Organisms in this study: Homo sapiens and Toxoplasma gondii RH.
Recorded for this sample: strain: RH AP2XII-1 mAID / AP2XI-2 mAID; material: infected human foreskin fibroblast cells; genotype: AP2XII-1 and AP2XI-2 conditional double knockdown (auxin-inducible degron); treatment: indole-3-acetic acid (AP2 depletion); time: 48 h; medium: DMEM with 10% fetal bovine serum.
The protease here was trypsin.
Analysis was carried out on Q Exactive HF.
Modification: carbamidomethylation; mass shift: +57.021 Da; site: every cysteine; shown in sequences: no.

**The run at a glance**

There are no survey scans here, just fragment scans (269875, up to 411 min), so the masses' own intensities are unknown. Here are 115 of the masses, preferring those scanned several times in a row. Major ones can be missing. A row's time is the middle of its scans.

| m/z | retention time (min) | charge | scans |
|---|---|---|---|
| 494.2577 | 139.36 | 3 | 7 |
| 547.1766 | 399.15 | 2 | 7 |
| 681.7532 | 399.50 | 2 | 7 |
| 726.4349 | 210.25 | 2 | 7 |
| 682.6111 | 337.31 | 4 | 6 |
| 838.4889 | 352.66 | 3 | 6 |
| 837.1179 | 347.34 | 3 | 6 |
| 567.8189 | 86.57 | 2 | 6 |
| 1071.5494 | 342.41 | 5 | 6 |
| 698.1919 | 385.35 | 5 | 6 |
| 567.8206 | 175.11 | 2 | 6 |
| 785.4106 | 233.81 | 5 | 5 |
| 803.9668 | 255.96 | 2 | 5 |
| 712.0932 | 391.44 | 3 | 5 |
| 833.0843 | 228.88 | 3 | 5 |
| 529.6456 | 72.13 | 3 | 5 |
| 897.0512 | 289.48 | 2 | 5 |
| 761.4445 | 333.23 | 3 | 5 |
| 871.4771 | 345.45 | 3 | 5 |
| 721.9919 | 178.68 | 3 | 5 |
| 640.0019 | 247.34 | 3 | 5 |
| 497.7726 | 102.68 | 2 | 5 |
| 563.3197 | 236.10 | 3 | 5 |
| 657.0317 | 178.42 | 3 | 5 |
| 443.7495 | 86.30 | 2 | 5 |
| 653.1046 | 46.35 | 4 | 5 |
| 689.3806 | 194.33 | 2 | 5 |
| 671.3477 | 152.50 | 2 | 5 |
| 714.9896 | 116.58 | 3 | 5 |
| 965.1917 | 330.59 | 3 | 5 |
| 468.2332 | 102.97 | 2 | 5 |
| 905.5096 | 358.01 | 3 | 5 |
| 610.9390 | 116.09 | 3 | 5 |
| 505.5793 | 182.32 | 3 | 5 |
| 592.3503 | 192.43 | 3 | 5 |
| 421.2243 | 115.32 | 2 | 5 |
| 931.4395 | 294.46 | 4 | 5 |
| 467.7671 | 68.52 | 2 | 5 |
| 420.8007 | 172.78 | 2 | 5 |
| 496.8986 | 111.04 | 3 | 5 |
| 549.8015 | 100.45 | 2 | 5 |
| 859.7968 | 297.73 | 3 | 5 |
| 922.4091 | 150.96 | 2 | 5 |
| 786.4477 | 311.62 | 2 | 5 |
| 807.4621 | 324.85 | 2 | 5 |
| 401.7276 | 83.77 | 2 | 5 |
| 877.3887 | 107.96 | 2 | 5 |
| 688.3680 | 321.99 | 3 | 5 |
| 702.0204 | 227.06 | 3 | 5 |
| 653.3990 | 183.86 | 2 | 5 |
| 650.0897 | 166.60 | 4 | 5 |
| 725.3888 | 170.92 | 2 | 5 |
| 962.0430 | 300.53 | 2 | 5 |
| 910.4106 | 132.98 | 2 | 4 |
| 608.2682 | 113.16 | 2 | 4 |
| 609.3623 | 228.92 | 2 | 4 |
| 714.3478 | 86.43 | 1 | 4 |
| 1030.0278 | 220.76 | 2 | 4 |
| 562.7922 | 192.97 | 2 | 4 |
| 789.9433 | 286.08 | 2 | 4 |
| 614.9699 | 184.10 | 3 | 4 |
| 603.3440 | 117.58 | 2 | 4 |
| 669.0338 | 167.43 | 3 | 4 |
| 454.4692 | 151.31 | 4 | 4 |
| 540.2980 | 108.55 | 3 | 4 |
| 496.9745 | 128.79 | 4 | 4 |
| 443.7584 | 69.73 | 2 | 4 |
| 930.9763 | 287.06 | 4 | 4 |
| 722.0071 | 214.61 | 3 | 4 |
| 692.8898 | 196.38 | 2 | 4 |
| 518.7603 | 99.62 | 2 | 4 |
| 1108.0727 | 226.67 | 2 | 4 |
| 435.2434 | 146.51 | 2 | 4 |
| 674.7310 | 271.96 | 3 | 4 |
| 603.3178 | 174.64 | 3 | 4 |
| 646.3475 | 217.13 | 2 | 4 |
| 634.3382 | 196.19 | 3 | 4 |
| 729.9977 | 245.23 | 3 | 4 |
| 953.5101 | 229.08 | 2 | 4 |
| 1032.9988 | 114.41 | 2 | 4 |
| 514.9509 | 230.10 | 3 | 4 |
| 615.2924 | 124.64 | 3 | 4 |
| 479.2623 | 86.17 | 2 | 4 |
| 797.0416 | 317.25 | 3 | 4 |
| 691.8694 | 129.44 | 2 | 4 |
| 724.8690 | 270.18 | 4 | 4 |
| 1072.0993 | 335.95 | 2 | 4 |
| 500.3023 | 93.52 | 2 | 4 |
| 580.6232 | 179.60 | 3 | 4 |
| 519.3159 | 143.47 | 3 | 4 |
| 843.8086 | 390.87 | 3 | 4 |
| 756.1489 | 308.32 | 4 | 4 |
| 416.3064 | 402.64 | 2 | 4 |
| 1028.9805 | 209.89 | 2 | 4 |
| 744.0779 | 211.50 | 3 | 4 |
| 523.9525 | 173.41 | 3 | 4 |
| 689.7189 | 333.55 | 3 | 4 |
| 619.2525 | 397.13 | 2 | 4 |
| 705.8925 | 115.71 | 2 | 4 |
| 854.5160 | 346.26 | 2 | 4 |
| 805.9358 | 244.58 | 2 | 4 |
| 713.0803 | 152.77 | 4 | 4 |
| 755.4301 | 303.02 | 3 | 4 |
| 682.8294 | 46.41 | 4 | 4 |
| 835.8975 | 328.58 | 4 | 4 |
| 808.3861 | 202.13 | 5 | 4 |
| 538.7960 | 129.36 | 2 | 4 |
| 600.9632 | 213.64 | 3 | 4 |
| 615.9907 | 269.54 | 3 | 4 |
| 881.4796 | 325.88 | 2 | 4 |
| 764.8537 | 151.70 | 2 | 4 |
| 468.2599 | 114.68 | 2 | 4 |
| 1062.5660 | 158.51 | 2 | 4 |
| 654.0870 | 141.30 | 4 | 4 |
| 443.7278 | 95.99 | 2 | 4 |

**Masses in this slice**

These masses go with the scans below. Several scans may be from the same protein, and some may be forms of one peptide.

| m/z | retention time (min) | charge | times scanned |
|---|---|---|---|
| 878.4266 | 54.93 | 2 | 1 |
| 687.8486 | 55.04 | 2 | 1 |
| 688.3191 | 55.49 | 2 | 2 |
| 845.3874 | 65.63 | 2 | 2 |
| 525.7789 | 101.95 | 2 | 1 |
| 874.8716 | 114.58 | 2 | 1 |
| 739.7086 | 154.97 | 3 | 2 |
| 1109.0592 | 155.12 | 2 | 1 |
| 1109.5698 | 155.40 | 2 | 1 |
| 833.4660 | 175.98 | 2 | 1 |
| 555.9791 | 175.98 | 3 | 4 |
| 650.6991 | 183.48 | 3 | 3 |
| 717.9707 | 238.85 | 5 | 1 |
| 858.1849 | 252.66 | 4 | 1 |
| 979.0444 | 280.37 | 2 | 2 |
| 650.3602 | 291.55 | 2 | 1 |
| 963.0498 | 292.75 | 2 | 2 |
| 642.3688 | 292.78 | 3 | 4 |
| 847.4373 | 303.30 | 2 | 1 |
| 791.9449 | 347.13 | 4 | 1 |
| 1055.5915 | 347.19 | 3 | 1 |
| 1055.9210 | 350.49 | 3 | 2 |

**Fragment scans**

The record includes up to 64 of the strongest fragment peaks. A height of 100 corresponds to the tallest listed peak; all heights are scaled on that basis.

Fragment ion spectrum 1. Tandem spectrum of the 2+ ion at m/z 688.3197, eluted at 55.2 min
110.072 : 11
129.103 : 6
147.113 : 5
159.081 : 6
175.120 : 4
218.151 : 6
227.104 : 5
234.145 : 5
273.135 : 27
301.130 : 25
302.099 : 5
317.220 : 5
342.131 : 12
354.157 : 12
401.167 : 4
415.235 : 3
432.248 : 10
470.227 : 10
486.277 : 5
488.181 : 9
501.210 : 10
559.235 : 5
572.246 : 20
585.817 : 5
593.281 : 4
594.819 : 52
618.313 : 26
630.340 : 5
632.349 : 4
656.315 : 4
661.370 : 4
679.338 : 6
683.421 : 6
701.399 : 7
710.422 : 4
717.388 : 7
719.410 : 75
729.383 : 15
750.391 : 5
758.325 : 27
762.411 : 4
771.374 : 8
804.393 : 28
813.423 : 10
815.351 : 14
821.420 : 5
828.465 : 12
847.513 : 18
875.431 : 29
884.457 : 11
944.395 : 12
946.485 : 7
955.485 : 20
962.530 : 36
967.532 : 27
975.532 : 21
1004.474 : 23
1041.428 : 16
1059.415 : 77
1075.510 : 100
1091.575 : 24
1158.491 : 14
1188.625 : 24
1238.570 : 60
Shortlist:
- HYAEAWGEDVAK | very strong, 99%
Explained peaks:
m/z 110.072: H immonium
m/z 129.103: y(1)-H2O
m/z 147.113: y(1)
m/z 218.151: y(2)
m/z 273.135: a(2)
m/z 301.130: b(2)
m/z 302.099: int GED
m/z 317.220: y(3)
m/z 354.157: b(3)-H2O
m/z 401.167: int GEDV
m/z 432.248: y(4)
m/z 488.181: int WGED
m/z 501.210: b(4)
m/z 572.246: b(5)
m/z 618.313: y(6)
m/z 758.325: b(6)
m/z 804.393: y(7)
m/z 815.351: b(7)
m/z 875.431: y(8)
m/z 944.395: b(8)
m/z 1004.474: y(9)
m/z 1059.415: b(9)
m/z 1075.510: y(10)
m/z 1158.491: b(10)
m/z 1238.570: y(11)
Probable co-eluting peptide: DAPEDKPGFLASK [z=2] - y(2) 234.145, y(7) 719.410, y(8) 847.513, y(9) 962.530, y(10) 1091.575, y(11) 1188.625

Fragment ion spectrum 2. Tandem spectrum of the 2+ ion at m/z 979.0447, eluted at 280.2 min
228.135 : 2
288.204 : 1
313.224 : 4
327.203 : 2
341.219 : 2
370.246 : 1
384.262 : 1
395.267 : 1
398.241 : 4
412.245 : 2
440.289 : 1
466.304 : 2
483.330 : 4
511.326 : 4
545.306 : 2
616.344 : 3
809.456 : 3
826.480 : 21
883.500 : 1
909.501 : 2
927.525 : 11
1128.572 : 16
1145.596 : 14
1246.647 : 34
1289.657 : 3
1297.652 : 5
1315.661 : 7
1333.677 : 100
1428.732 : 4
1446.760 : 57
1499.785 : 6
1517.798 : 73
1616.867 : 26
Shortlist:
- LGGIVALSTW(diox)TPLAQELR | strong, 90%
Explained peaks:
m/z 228.135: b(3)
m/z 288.204: y(2)
m/z 313.224: a(4)
m/z 327.203: int GGIV
m/z 341.219: b(4)
m/z 440.289: b(5)
m/z 483.330: a(6)
m/z 511.326: b(6)
m/z 545.306: y(4)
m/z 616.344: y(5)
m/z 809.456: y(7)-NH3
m/z 826.480: y(7)
m/z 927.525: y(8)
m/z 1128.572: y(9)-NH3
m/z 1145.596: y(9)
m/z 1246.647: y(10)
m/z 1315.661: y(11)-H2O
m/z 1333.677: y(11)
m/z 1446.760: y(12)
m/z 1499.785: y(13)-H2O
m/z 1517.798: y(13)
m/z 1616.867: y(14)

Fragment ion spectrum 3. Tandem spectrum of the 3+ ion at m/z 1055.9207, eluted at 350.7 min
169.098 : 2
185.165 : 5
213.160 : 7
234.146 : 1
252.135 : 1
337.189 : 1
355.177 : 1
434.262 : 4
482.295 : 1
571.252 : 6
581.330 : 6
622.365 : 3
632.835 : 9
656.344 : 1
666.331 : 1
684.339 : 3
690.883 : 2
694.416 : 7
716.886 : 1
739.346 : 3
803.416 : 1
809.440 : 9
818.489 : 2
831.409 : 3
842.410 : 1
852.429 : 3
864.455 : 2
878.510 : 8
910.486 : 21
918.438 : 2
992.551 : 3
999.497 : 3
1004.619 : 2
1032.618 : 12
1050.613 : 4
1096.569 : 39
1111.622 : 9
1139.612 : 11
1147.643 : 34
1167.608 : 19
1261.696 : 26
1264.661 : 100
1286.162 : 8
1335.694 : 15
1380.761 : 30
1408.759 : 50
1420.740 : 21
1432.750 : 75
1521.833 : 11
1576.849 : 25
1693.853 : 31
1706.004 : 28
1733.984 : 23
Shortlist:
- VILPTAPVRPVTLN(deam)GGFPAPAWTDIFSLSK | strong, 85%
Explained peaks:
m/z 169.098: int AP
m/z 185.165: a(2)
m/z 213.160: b(2)
m/z 234.146: y(2)
m/z 337.189: int PAPA
m/z 355.177: int PAW
m/z 434.262: y(4)
m/z 571.252: int PAWTD
m/z 581.330: y(5)
m/z 622.365: int PTAPVR
m/z 632.835: y(11)++
m/z 684.339: int PAWTDI
m/z 694.416: y(6)
m/z 716.886: y(13)++
m/z 809.440: y(7)
m/z 910.486: y(8)
m/z 1096.569: y(9)
m/z 1167.608: y(10)
m/z 1264.661: y(11)
m/z 1335.694: y(12)
m/z 1420.740: y(27)++
m/z 1432.750: y(13)
m/z 1693.853: y(16)
m/z 1706.004: a(17)
m/z 1733.984: b(17)

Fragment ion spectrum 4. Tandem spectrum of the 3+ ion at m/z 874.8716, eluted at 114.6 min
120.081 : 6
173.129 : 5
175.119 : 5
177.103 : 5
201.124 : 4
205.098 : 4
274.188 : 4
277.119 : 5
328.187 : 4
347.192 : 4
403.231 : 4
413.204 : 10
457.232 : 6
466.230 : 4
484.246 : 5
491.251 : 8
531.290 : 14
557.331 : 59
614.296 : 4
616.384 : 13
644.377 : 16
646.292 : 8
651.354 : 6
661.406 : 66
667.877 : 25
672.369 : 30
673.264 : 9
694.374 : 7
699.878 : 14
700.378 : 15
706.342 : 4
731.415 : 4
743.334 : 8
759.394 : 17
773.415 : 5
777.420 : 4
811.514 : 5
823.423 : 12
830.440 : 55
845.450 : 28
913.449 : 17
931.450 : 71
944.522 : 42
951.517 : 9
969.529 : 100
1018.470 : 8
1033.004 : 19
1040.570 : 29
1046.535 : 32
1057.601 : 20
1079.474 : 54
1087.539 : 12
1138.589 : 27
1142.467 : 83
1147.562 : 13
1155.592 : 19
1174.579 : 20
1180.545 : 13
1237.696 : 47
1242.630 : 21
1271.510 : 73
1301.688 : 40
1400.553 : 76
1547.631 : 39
Shortlist: no reliable match

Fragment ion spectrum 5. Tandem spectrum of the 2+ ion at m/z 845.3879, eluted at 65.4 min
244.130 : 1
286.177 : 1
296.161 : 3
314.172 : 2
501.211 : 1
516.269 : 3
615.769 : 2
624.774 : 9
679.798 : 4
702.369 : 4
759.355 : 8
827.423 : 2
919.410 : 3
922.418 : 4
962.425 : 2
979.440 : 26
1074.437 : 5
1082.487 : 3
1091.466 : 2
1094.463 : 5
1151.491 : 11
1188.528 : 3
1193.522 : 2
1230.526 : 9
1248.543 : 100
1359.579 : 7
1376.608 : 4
Shortlist:
- (ac)-ASLQPGDGYGGEGFHR | very strong, 99%
Explained peaks:
m/z 286.177: a(3)
m/z 296.161: b(3)-H2O
m/z 314.172: b(3)
m/z 516.269: y(4)
m/z 615.769: y(12)-H2O++
m/z 624.774: y(12)++
m/z 679.798: y(13)-H2O++
m/z 759.355: y(7)
m/z 922.418: y(8)
m/z 979.440: y(9)
m/z 1094.463: y(10)
m/z 1151.491: y(11)
m/z 1230.526: y(12)-H2O
m/z 1248.543: y(12)
m/z 1359.579: y(13)-NH3
m/z 1376.608: y(13)

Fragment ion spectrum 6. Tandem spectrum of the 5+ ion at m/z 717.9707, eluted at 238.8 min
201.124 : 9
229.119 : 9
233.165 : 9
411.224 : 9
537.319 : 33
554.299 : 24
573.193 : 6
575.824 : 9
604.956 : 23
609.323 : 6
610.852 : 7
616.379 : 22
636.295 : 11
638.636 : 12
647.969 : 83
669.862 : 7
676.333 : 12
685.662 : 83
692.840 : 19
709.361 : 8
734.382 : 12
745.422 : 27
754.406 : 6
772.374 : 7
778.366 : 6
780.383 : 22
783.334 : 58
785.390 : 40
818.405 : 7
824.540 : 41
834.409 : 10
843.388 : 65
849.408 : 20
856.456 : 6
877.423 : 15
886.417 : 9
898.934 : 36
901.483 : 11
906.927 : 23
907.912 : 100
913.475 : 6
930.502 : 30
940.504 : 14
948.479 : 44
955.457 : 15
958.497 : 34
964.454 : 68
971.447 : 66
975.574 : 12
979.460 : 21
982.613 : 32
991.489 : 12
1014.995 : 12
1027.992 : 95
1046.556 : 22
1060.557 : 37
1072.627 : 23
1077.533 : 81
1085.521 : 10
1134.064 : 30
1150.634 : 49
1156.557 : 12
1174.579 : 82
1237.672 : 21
Shortlist:
- RVEGPTPVLHCHGEQDELVLIEFGQESAAIVR | strong, 90%
Explained peaks:
m/z 604.956: b(16)+++
m/z 616.379: y(6)
m/z 647.969: b(17)+++
m/z 685.662: b(18)+++
m/z 745.422: y(7)
m/z 785.390: b(14)++
m/z 849.408: b(15)++
m/z 856.456: y(8)-NH3
m/z 906.927: b(16)++
m/z 913.475: y(9)-NH3
m/z 930.502: y(9)
m/z 971.447: b(17)++
m/z 1027.992: b(18)++
m/z 1077.533: b(19)++
m/z 1134.064: b(20)++

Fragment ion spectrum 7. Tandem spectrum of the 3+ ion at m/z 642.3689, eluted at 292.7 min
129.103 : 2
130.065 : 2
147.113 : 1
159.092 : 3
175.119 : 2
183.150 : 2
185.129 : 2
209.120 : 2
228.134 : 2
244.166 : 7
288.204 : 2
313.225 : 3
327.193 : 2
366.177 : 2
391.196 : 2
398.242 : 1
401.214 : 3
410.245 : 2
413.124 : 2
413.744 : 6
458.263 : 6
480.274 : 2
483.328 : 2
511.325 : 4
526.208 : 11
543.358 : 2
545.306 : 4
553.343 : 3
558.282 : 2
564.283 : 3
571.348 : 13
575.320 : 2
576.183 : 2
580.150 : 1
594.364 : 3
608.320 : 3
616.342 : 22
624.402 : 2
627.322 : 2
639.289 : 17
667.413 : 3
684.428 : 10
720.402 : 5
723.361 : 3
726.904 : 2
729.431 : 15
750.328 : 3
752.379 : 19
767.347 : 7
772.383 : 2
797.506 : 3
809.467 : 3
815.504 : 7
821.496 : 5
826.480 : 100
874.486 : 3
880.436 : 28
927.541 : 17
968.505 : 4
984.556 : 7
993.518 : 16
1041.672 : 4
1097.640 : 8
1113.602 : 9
Compared with scan 2, the neutral mass is about 31.99 Da lighter. Shared peaks include scan 2's b(3), b(6), y(2), y(4), y(5) and y(7). Moved by the same mass: that scan's y(9) to 1113.602.
Shortlist:
- LGGIVALSTWTPLAQELR | very strong, 99%
Explained peaks:
m/z 159.092: W immonium
m/z 175.119: y(1)
m/z 185.129: int AL
m/z 228.134: b(3)
m/z 288.204: y(2)
m/z 413.744: y(7)++
m/z 483.328: a(6)
m/z 511.325: b(6)
m/z 545.306: y(4)
m/z 616.342: y(5)
m/z 624.402: b(7)
m/z 729.431: y(6)
m/z 826.480: y(7)
m/z 1113.602: y(9)

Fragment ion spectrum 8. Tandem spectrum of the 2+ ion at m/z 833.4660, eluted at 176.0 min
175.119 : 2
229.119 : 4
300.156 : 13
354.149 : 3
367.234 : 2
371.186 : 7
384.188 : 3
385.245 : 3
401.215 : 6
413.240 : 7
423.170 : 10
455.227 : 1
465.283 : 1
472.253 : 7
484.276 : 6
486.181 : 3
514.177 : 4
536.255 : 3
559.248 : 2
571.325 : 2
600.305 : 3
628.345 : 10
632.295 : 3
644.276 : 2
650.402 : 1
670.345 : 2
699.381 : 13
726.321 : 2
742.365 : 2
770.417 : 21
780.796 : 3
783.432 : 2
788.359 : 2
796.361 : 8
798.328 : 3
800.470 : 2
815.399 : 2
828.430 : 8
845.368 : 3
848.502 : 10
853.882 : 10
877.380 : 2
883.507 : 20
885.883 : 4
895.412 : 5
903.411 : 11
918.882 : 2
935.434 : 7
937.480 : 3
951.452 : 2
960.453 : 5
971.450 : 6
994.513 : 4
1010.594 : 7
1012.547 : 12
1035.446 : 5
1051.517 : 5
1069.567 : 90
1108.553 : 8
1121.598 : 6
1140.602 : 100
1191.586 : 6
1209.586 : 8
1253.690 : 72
Shortlist:
- IDAILAGELAAGVAPER | very strong, 99%
Explained peaks:
m/z 175.119: y(1)
m/z 229.119: b(2)
m/z 300.156: b(3)
m/z 384.188: y(3)-NH3
m/z 385.245: a(4)
m/z 401.215: y(3)
m/z 413.240: b(4)
m/z 455.227: y(4)-NH3
m/z 472.253: y(4)
m/z 571.325: y(5)
m/z 628.345: y(6)
m/z 699.381: y(7)
m/z 770.417: y(8)
m/z 783.432: b(8)
m/z 883.507: y(9)
m/z 1012.547: y(10)
m/z 1069.567: y(11)
m/z 1140.602: y(12)
m/z 1253.690: y(13)

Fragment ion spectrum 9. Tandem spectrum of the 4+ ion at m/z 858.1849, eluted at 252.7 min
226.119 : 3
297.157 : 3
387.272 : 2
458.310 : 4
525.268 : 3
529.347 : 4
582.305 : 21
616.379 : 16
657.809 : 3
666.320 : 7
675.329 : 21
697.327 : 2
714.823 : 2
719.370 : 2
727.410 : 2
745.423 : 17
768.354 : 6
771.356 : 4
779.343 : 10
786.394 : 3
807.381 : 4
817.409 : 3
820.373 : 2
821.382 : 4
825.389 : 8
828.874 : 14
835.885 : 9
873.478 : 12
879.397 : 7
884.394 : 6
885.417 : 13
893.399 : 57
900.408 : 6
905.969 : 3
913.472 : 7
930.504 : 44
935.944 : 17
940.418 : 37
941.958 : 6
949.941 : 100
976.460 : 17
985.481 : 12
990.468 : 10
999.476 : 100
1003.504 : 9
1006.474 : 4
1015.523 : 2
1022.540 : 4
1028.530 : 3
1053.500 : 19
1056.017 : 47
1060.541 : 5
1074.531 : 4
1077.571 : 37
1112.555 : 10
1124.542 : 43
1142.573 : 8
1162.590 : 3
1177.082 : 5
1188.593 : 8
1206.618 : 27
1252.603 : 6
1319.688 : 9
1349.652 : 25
Against scan 6, the neutral mass is about 156.11 Da lighter. Shared peaks include scan 6's y(6) and y(7). Shifted by that mass, divided by the ion's charge: that scan's b(15)++ to 771.356 (b(14)++ here), b(16)++ to 828.874 (b(15)++ here), b(17)++ to 893.399 (b(16)++ here), b(18)++ to 949.941 (b(17)++ here), b(19)++ to 999.476 (b(18)++ here).
Shortlist:
- VEGPTPVLHCHGEQDELVLIEFGQESAAIVR | very strong, 99%
Explained peaks:
m/z 387.272: y(3)
m/z 458.310: y(4)
m/z 529.347: y(5)
m/z 616.379: y(6)
m/z 727.410: y(7)-H2O
m/z 745.423: y(7)
m/z 771.356: b(14)++
m/z 828.874: b(15)++
m/z 873.478: y(8)
m/z 884.394: b(16)-H2O++
m/z 893.399: b(16)++
m/z 913.472: y(9)-NH3
m/z 930.504: b(9)
m/z 949.941: b(17)++
m/z 990.468: b(18)-H2O++
m/z 999.476: b(18)++
m/z 1056.017: b(19)++
m/z 1060.541: y(10)-NH3
m/z 1077.571: y(10)
m/z 1112.555: b(20)++
m/z 1177.082: b(21)++
m/z 1188.593: y(11)-H2O
m/z 1206.618: y(11)
m/z 1319.688: y(12)

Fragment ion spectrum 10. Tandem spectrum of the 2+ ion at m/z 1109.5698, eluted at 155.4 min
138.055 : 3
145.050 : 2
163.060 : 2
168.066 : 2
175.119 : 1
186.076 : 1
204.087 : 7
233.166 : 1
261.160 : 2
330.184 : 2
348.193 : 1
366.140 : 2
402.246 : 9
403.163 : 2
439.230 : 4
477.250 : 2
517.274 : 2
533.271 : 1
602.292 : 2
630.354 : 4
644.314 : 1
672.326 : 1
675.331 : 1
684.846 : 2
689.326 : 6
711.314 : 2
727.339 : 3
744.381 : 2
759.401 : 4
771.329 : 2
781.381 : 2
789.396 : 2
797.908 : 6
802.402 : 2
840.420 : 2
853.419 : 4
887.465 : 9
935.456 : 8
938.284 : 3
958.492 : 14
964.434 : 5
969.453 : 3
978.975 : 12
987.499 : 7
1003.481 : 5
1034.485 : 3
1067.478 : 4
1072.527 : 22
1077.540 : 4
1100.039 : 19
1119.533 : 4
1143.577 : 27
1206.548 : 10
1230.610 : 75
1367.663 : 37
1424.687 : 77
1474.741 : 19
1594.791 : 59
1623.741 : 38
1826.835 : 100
Shortlist:
- FLSFQGLGHSANAQELDQVR picked at isotope +1 | strong, 90%
Explained peaks:
m/z 175.119: y(1)
m/z 233.166: a(2)
m/z 261.160: b(2)
m/z 330.184: b(3)-H2O
m/z 348.193: b(3)
m/z 402.246: y(3)
m/z 477.250: b(4)-H2O
m/z 517.274: y(4)
m/z 630.354: y(5)
m/z 675.331: y(12)-H2O++
m/z 759.401: y(6)
m/z 789.396: y(15)-NH3++
m/z 797.908: y(15)++
m/z 853.419: y(16)-NH3++
m/z 887.465: y(7)
m/z 935.456: y(17)++
m/z 958.492: y(8)
m/z 978.975: y(18)++
m/z 987.499: b(9)
m/z 1072.527: y(9)
m/z 1100.039: parent-H2O++
m/z 1143.577: y(10)
m/z 1230.610: y(11)
m/z 1367.663: y(12)
m/z 1424.687: y(13)
m/z 1594.791: y(15)

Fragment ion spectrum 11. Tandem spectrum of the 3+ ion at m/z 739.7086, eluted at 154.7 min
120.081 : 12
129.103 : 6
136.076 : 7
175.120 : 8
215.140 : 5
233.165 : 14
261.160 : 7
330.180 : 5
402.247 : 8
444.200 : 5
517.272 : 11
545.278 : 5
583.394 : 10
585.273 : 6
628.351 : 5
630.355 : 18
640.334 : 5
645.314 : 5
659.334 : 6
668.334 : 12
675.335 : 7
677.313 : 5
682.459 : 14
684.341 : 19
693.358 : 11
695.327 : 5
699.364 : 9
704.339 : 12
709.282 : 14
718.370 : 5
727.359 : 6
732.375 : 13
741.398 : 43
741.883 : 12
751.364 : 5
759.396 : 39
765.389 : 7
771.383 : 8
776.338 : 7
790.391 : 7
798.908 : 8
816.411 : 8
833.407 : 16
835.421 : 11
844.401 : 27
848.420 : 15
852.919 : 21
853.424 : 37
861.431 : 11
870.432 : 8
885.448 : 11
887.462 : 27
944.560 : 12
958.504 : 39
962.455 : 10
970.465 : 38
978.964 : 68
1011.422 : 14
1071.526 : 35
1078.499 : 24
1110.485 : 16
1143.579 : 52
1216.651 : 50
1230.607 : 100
Shortlist:
- FLSFQGLGHSANAQELDQVR | very strong, 99%
Explained peaks:
m/z 120.081: F immonium
m/z 175.120: y(1)
m/z 233.165: a(2)
m/z 261.160: b(2)
m/z 330.180: b(3)-H2O
m/z 402.247: y(3)
m/z 517.272: y(4)
m/z 630.355: y(5)
m/z 675.335: y(12)-H2O++
m/z 684.341: y(12)++
m/z 704.339: y(13)-NH3++
m/z 741.398: y(6)-H2O
m/z 759.396: y(6)
m/z 833.407: b(8)-NH3
m/z 852.919: y(16)-H2O++
m/z 853.424: y(16)-NH3++
m/z 870.432: y(7)-NH3
m/z 887.462: y(7)
m/z 958.504: y(8)
m/z 970.465: b(9)-NH3
m/z 978.964: y(18)++
m/z 1143.579: y(10)
m/z 1230.607: y(11)

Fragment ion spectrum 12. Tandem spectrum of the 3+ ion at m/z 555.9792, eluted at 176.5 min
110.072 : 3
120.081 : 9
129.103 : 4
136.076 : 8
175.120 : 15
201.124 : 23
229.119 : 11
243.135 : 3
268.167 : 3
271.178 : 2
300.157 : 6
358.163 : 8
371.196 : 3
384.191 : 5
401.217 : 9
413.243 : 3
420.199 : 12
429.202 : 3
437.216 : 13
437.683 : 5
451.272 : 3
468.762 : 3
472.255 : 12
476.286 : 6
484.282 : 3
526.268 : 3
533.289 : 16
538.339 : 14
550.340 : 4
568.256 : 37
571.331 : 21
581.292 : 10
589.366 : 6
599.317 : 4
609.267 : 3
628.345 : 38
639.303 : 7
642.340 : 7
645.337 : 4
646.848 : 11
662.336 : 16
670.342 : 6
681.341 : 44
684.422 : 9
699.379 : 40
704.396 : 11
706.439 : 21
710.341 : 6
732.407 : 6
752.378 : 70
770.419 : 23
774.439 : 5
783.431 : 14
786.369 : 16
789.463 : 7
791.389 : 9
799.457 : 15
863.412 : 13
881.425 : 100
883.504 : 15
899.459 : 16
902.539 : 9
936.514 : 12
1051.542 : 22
The same neutral mass as scan 8, in a different charge state. The peaks in common include scan 8's b(8), y(1), y(3), y(4), y(6), y(7), y(8) and y(9).
Shortlist:
- IDAILAGELAAGVAPER | very strong, 99%
Explained peaks:
m/z 175.120: y(1)
m/z 201.124: a(2)
m/z 229.119: b(2)
m/z 268.167: int VAP
m/z 300.157: b(3)
m/z 371.196: int LAGE
m/z 384.191: y(3)-NH3
m/z 401.217: y(3)
m/z 413.243: b(4)
m/z 472.255: y(4)
m/z 628.345: y(6)
m/z 699.379: y(7)
m/z 770.419: y(8)
m/z 783.431: b(8)
m/z 883.504: y(9)
Probable co-eluting peptide: DLEALMFDR [z=2] - b(3) 358.163, b(4) 429.202, y(3) 437.216, y(4) 568.256, y(5) 681.341, y(6) 752.378, y(7) 881.425

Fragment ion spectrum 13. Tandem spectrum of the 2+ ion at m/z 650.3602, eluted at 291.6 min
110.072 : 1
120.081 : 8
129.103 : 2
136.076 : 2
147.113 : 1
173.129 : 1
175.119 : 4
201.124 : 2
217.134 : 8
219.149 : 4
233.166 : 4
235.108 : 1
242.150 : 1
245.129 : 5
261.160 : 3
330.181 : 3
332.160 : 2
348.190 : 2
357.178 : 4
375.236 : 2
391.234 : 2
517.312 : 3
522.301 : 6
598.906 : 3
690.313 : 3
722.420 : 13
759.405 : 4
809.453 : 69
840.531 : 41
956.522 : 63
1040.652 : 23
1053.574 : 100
Shortlist:
- VFPFSSLFLSR | very strong, 99%
Explained peaks:
m/z 120.081: F immonium
m/z 173.129: int SL-CO
m/z 175.119: y(1)
m/z 201.124: int SL
m/z 217.134: int FP-CO
m/z 219.149: a(2)
m/z 233.166: int LF-CO
m/z 235.108: int FS
m/z 245.129: int FP
m/z 261.160: int LF
m/z 330.181: int SLF-H2O
m/z 332.160: int PFS
m/z 348.190: int SLF
m/z 375.236: y(3)
m/z 522.301: y(4)
m/z 722.420: y(6)
m/z 809.453: y(7)
m/z 956.522: y(8)
m/z 1053.574: y(9)

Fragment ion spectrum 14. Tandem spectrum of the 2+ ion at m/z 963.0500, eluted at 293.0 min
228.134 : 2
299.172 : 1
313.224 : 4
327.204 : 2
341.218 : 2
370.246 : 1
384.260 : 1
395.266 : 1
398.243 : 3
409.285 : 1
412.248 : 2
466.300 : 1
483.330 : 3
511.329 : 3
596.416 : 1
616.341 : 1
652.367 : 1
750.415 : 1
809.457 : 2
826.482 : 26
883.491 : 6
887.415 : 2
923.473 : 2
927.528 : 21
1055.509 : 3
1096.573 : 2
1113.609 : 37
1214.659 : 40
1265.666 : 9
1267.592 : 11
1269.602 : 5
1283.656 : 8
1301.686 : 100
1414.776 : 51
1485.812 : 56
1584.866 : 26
Same neutral mass as scan 7, at another charge and at about the same time. Shared peaks include that scan's b(3), b(6), y(5), y(7) and y(9).
Shortlist:
- LGGIVALSTWTPLAQELR | very strong, 99%
Explained peaks:
m/z 228.134: b(3)
m/z 313.224: a(4)
m/z 327.204: int GGIV
m/z 341.218: b(4)
m/z 483.330: a(6)
m/z 511.329: b(6)
m/z 616.341: y(5)
m/z 652.367: int PLAQEL
m/z 809.457: y(7)-NH3
m/z 826.482: y(7)
m/z 927.528: y(8)
m/z 1096.573: y(9)-NH3
m/z 1113.609: y(9)
m/z 1214.659: y(10)
m/z 1301.686: y(11)
m/z 1414.776: y(12)
m/z 1485.812: y(13)
m/z 1584.866: y(14)

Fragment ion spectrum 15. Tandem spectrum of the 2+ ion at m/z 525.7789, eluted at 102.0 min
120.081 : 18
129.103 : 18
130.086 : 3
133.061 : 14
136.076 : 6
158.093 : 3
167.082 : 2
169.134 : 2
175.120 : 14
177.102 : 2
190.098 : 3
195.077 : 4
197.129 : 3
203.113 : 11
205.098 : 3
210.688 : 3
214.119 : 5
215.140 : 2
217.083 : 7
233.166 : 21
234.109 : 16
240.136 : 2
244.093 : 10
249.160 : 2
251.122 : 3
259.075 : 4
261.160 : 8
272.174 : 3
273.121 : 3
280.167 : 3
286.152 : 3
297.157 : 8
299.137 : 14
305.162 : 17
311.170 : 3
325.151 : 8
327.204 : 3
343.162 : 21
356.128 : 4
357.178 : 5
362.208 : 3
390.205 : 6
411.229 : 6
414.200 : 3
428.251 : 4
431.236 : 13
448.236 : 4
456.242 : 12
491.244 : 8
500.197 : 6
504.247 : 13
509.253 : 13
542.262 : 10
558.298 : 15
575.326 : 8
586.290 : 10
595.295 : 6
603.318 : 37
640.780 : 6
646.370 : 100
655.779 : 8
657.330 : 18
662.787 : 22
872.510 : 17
Shortlist:
- FIENVLTTN | very strong, 99%
Explained peaks:
m/z 120.081: F immonium
m/z 133.061: y(1)
m/z 217.083: y(2)-NH3
m/z 233.166: a(2)
m/z 234.109: y(2)
m/z 261.160: b(2)
m/z 325.151: int ENV-H2O
m/z 327.204: int NVL
m/z 343.162: int ENV
m/z 357.178: int IEN
m/z 362.208: a(3)
m/z 390.205: b(3)
m/z 428.251: int NVLT
m/z 504.247: b(4)
m/z 586.290: b(5)-NH3
m/z 603.318: b(5)

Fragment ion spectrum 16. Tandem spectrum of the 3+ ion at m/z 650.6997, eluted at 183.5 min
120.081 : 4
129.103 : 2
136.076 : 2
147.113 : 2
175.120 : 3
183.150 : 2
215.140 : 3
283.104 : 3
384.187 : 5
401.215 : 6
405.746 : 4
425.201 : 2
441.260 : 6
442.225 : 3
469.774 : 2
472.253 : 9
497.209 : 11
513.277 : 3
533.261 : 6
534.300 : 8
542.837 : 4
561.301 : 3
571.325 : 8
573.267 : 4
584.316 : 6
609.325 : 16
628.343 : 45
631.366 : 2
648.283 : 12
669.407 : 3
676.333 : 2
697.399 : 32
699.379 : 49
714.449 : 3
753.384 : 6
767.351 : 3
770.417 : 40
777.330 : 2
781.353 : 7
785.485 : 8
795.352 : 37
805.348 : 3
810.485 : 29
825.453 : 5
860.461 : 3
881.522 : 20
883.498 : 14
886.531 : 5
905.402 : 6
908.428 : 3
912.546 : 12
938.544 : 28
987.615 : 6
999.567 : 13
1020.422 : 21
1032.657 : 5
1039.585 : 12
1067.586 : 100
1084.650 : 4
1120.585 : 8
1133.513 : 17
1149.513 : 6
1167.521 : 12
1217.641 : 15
Against scan 8, this peptide measures about 284.16 Da heavier. Recurring here: scan 8's y(1), y(3), y(4), y(5), y(6), y(7), y(8) and y(9). Moved by the same mass: that scan's b(2) to 513.277 (b(4) here), b(3) to 584.316 (b(5) here), b(4) to 697.399 (b(6) here), b(8) to 1067.586 (b(10) here).
Shortlist:
- QRIDAILAGELAAGVAPER | very strong, 98%
Explained peaks:
m/z 175.120: y(1)
m/z 384.187: y(3)-NH3
m/z 401.215: y(3)
m/z 405.746: b(7)++
m/z 441.260: b(8)++
m/z 469.774: b(9)++
m/z 472.253: y(4)
m/z 513.277: b(4)
m/z 534.300: b(10)++
m/z 571.325: y(5)
m/z 584.316: b(5)
m/z 628.343: y(6)
m/z 669.407: a(6)
m/z 697.399: b(6)
m/z 699.379: y(7)
m/z 753.384: y(8)-NH3
m/z 770.417: y(8)
m/z 810.485: b(7)
m/z 881.522: b(8)
m/z 883.498: y(9)
m/z 938.544: b(9)
m/z 1039.585: a(10)
m/z 1067.586: b(10)

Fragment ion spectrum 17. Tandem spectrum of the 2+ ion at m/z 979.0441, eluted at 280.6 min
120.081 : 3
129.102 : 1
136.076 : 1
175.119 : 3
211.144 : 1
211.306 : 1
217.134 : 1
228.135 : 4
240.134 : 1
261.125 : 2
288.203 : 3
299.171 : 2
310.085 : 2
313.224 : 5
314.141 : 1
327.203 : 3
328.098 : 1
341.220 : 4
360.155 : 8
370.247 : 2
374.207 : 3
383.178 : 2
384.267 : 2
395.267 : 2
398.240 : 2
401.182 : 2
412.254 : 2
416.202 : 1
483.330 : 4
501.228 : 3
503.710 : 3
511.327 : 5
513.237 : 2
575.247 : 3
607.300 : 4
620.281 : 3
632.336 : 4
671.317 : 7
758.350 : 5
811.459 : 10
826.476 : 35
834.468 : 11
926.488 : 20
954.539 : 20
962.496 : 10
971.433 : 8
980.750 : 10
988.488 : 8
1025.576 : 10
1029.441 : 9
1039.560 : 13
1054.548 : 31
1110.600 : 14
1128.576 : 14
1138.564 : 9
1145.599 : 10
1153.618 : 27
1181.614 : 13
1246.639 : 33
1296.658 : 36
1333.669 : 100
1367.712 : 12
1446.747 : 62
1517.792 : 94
The same precursor as scan 2 and at about the same time. Recurring here: scan 2's b(6), y(2), y(7), y(9), y(10), y(11), y(12) and y(13).
Shortlist:
- LGGIVALSTW(diox)TPLAQELR | strong, 90%
Explained peaks:
m/z 175.119: y(1)
m/z 211.144: int PL
m/z 228.135: b(3)
m/z 288.203: y(2)
m/z 313.224: a(4)
m/z 327.203: int GGIV
m/z 341.220: b(4)
m/z 483.330: a(6)
m/z 511.327: b(6)
m/z 826.476: y(7)
m/z 1128.576: y(9)-NH3
m/z 1145.599: y(9)
m/z 1246.639: y(10)
m/z 1333.669: y(11)
m/z 1446.747: y(12)
m/z 1517.792: y(13)

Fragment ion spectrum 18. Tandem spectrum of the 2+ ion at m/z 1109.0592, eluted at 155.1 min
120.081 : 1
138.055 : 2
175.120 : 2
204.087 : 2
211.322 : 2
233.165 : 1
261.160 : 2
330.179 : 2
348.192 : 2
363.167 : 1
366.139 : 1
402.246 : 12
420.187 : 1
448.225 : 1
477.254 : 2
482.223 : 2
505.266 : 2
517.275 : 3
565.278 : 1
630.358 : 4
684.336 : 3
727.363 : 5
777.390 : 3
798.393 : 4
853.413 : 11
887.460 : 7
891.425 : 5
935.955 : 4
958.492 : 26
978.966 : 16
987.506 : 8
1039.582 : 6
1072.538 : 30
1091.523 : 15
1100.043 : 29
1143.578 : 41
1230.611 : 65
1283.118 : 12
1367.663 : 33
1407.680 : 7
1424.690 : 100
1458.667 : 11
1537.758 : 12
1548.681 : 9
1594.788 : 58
The same neutral mass as scan 11, in a different charge state and at about the same time. The peaks in common include that scan's y(3), y(4), y(5), y(7), y(8), y(10), y(11) and y(12)++.
Shortlist:
- FLSFQGLGHSANAQELDQVR | very strong, 99%
Explained peaks:
m/z 120.081: F immonium
m/z 175.120: y(1)
m/z 233.165: a(2)
m/z 261.160: b(2)
m/z 330.179: b(3)-H2O
m/z 348.192: b(3)
m/z 363.167: int SFQ
m/z 402.246: y(3)
m/z 420.187: int SFQG
m/z 477.254: b(4)-H2O
m/z 517.275: y(4)
m/z 630.358: y(5)
m/z 684.336: y(12)++
m/z 853.413: y(16)-NH3++
m/z 887.460: y(7)
m/z 958.492: y(8)
m/z 987.506: b(9)
m/z 1072.538: y(9)
m/z 1100.043: parent-H2O++
m/z 1143.578: y(10)
m/z 1230.611: y(11)
m/z 1367.663: y(12)
m/z 1407.680: y(13)-NH3
m/z 1424.690: y(13)
m/z 1537.758: y(14)
m/z 1594.788: y(15)

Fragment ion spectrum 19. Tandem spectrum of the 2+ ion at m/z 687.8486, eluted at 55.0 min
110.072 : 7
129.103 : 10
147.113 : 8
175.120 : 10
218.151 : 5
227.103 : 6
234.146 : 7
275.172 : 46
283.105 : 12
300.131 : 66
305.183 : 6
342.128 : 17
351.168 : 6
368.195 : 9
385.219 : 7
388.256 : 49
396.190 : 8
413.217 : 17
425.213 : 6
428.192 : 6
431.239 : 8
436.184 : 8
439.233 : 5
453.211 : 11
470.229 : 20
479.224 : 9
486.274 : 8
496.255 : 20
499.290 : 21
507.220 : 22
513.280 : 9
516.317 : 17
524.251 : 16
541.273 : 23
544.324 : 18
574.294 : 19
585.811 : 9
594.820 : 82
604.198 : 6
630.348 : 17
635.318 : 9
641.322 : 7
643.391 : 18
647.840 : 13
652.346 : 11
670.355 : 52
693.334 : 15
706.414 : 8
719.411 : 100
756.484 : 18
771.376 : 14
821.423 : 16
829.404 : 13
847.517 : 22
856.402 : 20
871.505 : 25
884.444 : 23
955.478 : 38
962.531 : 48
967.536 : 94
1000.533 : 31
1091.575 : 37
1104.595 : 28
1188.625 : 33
Shortlist:
- DAPEDKPGFLASK | very strong, 99%
Explained peaks:
m/z 129.103: y(1)-H2O
m/z 147.113: y(1)
m/z 234.146: y(2)
m/z 305.183: y(3)
m/z 342.128: int PED
m/z 470.229: int PEDK
m/z 479.224: b(9)++
m/z 486.274: int PGFLA
m/z 585.811: y(11)-H2O++
m/z 594.820: y(11)++
m/z 719.411: y(7)
m/z 962.531: y(9)
m/z 1091.575: y(10)
m/z 1188.625: y(11)

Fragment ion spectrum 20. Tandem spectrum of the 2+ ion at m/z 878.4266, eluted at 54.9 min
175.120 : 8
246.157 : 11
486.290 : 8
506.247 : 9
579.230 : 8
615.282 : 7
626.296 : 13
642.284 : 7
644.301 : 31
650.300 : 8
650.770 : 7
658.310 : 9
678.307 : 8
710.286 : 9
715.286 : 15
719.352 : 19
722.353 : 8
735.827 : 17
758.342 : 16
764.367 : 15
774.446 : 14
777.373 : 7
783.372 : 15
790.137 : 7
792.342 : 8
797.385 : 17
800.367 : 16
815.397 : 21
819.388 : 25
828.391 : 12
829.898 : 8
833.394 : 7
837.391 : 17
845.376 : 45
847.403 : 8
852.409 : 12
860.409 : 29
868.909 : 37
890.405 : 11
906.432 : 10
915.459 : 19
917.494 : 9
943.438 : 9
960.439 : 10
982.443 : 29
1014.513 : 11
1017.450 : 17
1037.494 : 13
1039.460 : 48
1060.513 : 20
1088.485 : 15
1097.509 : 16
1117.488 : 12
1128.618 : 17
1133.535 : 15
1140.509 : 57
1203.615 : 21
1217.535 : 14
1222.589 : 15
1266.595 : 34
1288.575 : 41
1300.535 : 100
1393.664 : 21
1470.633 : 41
Shortlist:
- LPGSLAEASDTSHVDEK | strong, 90%
Explained peaks:
m/z 735.827: y(14)-H2O++
m/z 797.385: y(7)-H2O
m/z 815.397: y(7)
m/z 1017.450: y(9)
m/z 1088.485: y(10)
m/z 1217.535: y(11)
m/z 1266.595: b(13)
m/z 1288.575: y(12)

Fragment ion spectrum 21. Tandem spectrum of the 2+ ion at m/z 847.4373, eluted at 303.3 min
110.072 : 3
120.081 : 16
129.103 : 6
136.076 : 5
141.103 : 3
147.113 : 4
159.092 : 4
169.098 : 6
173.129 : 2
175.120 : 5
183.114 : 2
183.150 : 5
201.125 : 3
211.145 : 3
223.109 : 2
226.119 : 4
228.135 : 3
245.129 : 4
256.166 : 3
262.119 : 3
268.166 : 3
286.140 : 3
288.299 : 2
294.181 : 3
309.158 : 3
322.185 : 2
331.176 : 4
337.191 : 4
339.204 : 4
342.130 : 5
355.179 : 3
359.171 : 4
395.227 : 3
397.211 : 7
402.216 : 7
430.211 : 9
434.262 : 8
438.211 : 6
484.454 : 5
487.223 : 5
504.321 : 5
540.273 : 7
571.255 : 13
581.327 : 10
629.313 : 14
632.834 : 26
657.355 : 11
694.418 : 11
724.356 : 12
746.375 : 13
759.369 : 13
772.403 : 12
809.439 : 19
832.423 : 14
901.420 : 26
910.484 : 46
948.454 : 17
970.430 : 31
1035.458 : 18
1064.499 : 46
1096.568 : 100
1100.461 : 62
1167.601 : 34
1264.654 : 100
Against scan 3, the neutral mass is about 1471.88 Da lighter. Recurring here: scan 3's y(5), y(6), y(7), y(8), y(9), y(10), y(11) and y(11)++.
Shortlist:
- GGFPAPAWTDIFSLSK | very strong, 99%
Explained peaks:
m/z 120.081: F immonium
m/z 129.103: y(1)-H2O
m/z 141.103: int PA-CO
m/z 147.113: y(1)
m/z 159.092: W immonium
m/z 169.098: int PA
m/z 173.129: int SL-CO
m/z 183.114: int SL-H2O
m/z 201.125: int SL
m/z 245.129: int FP
m/z 262.119: b(3)
m/z 331.176: a(4)
m/z 355.179: int PAW
m/z 359.171: b(4)
m/z 402.216: a(5)
m/z 430.211: b(5)
m/z 434.262: y(4)
m/z 540.273: y(9)-NH3++
m/z 571.255: int PAWTD
m/z 581.327: y(5)
m/z 632.834: y(11)++
m/z 694.418: y(6)
m/z 809.439: y(7)
m/z 910.484: y(8)
m/z 1096.568: y(9)
m/z 1167.601: y(10)
m/z 1264.654: y(11)

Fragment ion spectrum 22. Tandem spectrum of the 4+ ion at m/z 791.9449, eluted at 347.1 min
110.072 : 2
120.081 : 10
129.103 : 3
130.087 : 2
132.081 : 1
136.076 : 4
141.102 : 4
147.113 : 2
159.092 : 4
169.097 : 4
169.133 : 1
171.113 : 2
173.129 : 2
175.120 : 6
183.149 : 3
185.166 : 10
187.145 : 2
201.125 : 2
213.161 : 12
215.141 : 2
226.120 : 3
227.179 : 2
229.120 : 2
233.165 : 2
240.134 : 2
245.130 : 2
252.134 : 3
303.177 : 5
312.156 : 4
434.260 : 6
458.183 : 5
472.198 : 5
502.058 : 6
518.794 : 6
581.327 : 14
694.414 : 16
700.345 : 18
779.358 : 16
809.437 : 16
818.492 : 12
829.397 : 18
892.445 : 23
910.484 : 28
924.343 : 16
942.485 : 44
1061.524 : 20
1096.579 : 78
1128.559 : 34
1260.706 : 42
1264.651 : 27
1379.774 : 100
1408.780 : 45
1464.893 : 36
Compared with scan 3, the neutral mass is about 0.99 Da lighter. Shared peaks include scan 3's b(2), y(4), y(5), y(6), y(7), y(8), y(9) and y(11).
Shortlist:
- VILPTAPVRPVTLNGGFPAPAWTDIFSLSK | strong, 90%
Explained peaks:
m/z 120.081: F immonium
m/z 129.103: y(1)-H2O
m/z 130.087: y(1)-NH3
m/z 147.113: y(1)
m/z 159.092: W immonium
m/z 185.166: a(2)
m/z 213.161: b(2)
m/z 240.134: int APA
m/z 434.260: y(4)
m/z 581.327: y(5)
m/z 694.414: y(6)
m/z 809.437: y(7)
m/z 910.484: y(8)
m/z 1096.579: y(9)
m/z 1264.651: y(11)

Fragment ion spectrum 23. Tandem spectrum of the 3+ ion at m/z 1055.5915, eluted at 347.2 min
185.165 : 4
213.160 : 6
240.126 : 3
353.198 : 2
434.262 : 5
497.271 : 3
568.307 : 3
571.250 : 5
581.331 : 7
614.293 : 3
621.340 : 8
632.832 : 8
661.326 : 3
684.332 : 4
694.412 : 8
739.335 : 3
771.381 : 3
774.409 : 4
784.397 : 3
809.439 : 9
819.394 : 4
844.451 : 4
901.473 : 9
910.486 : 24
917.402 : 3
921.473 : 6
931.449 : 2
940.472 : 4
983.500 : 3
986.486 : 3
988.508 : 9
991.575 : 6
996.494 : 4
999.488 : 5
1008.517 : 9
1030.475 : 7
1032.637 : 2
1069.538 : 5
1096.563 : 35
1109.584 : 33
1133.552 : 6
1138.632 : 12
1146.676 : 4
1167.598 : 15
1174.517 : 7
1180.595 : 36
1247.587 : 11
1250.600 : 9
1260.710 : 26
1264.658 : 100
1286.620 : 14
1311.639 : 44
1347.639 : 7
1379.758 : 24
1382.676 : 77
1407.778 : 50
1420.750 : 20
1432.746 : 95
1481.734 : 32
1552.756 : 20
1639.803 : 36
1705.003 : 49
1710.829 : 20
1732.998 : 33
Same neutral mass as scan 22, at another charge and at about the same time. Shared peaks include scan 22's b(2), y(4), y(5), y(6), y(7), y(8), y(9) and y(11).
Shortlist:
- VILPTAPVRPVTLNGGFPAPAWTDIFSLSK | strong, 90%
Explained peaks:
m/z 185.165: a(2)
m/z 213.160: b(2)
m/z 434.262: y(4)
m/z 571.250: int PAWTD
m/z 581.331: y(5)
m/z 632.832: y(11)++
m/z 684.332: int PAWTDI
m/z 694.412: y(6)
m/z 809.439: y(7)
m/z 910.486: y(8)
m/z 1096.563: y(9)
m/z 1109.584: y(21)++
m/z 1167.598: y(10)
m/z 1264.658: y(11)
m/z 1432.746: y(13)
m/z 1732.998: b(17)

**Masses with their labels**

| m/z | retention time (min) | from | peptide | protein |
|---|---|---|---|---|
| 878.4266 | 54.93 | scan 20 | LPGSLAEASDTSHVDEK | Transmembrane protein (A0A7J6K6M2) |
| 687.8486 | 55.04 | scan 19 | DAPEDKPGFLASK | Phospholipase/carboxylesterase (A0A7J6K154) |
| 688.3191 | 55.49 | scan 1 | HYAEAWGEDVAK | Phospholipase/carboxylesterase (A0A7J6K154) |
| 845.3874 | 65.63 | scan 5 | (ac)-ASLQPGDGYGGEGFHR | Phospholipase/carboxylesterase (A0A7J6K154) |
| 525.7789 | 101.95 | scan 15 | FIENVLTTN | Phospholipase/carboxylesterase (A0A7J6K154) |
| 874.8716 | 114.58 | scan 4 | unassigned | - |
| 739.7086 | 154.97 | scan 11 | FLSFQGLGHSANAQELDQVR | Phospholipase/carboxylesterase (A0A7J6K154) |
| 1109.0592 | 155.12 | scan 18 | FLSFQGLGHSANAQELDQVR | Phospholipase/carboxylesterase (A0A7J6K154) |
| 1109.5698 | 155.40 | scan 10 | FLSFQGLGHSANAQELDQVR picked at isotope +1 | Phospholipase/carboxylesterase (A0A7J6K154) |
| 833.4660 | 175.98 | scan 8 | IDAILAGELAAGVAPER | Phospholipase/carboxylesterase (A0A7J6K154) |
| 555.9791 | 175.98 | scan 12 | IDAILAGELAAGVAPER | Phospholipase/carboxylesterase (A0A7J6K154) |
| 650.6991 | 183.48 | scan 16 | QRIDAILAGELAAGVAPER | Phospholipase/carboxylesterase (A0A7J6K154) |
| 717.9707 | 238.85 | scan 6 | RVEGPTPVLHCHGEQDELVLIEFGQESAAIVR | Phospholipase/carboxylesterase (A0A7J6K154) |
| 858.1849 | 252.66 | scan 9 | VEGPTPVLHCHGEQDELVLIEFGQESAAIVR | Phospholipase/carboxylesterase (A0A7J6K154) |
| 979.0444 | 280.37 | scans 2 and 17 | LGGIVALSTW(diox)TPLAQELR | Phospholipase/carboxylesterase (A0A7J6K154) |
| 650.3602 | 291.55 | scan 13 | VFPFSSLFLSR | Transmembrane protein (A0A7J6K6M2) |
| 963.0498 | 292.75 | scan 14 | LGGIVALSTWTPLAQELR | Phospholipase/carboxylesterase (A0A7J6K154) |
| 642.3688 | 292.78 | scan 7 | LGGIVALSTWTPLAQELR | Phospholipase/carboxylesterase (A0A7J6K154) |
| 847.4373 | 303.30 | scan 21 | GGFPAPAWTDIFSLSK | Phospholipase/carboxylesterase (A0A7J6K154) |
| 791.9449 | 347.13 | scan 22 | VILPTAPVRPVTLNGGFPAPAWTDIFSLSK | Phospholipase/carboxylesterase (A0A7J6K154) |
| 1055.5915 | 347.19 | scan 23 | VILPTAPVRPVTLNGGFPAPAWTDIFSLSK | Phospholipase/carboxylesterase (A0A7J6K154) |
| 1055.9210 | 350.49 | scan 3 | VILPTAPVRPVTLN(deam)GGFPAPAWTDIFSLSK | Phospholipase/carboxylesterase (A0A7J6K154) |

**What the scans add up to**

- Scans 1, 2, 3, 5, 6, 7, 8, 9, 10, 11, 12, 14, 15, 16, 17, 18, 19, 21, 22 and 23: 12 peptides of Phospholipase/carboxylesterase (TGRH88_047630, A0A7J6K154, Toxoplasma gondii). These scans cover residues 209-224, 267-328, 352-369, 413-444, 446-457, 462-481 and 483-491 of its 491 residues.
- Scans 13 and 20: 2 peptides of Transmembrane protein (TGRH88_079340, A0A7J6K6M2, Toxoplasma gondii). These scans cover residues 667-683 and 959-969 of its 1258 residues.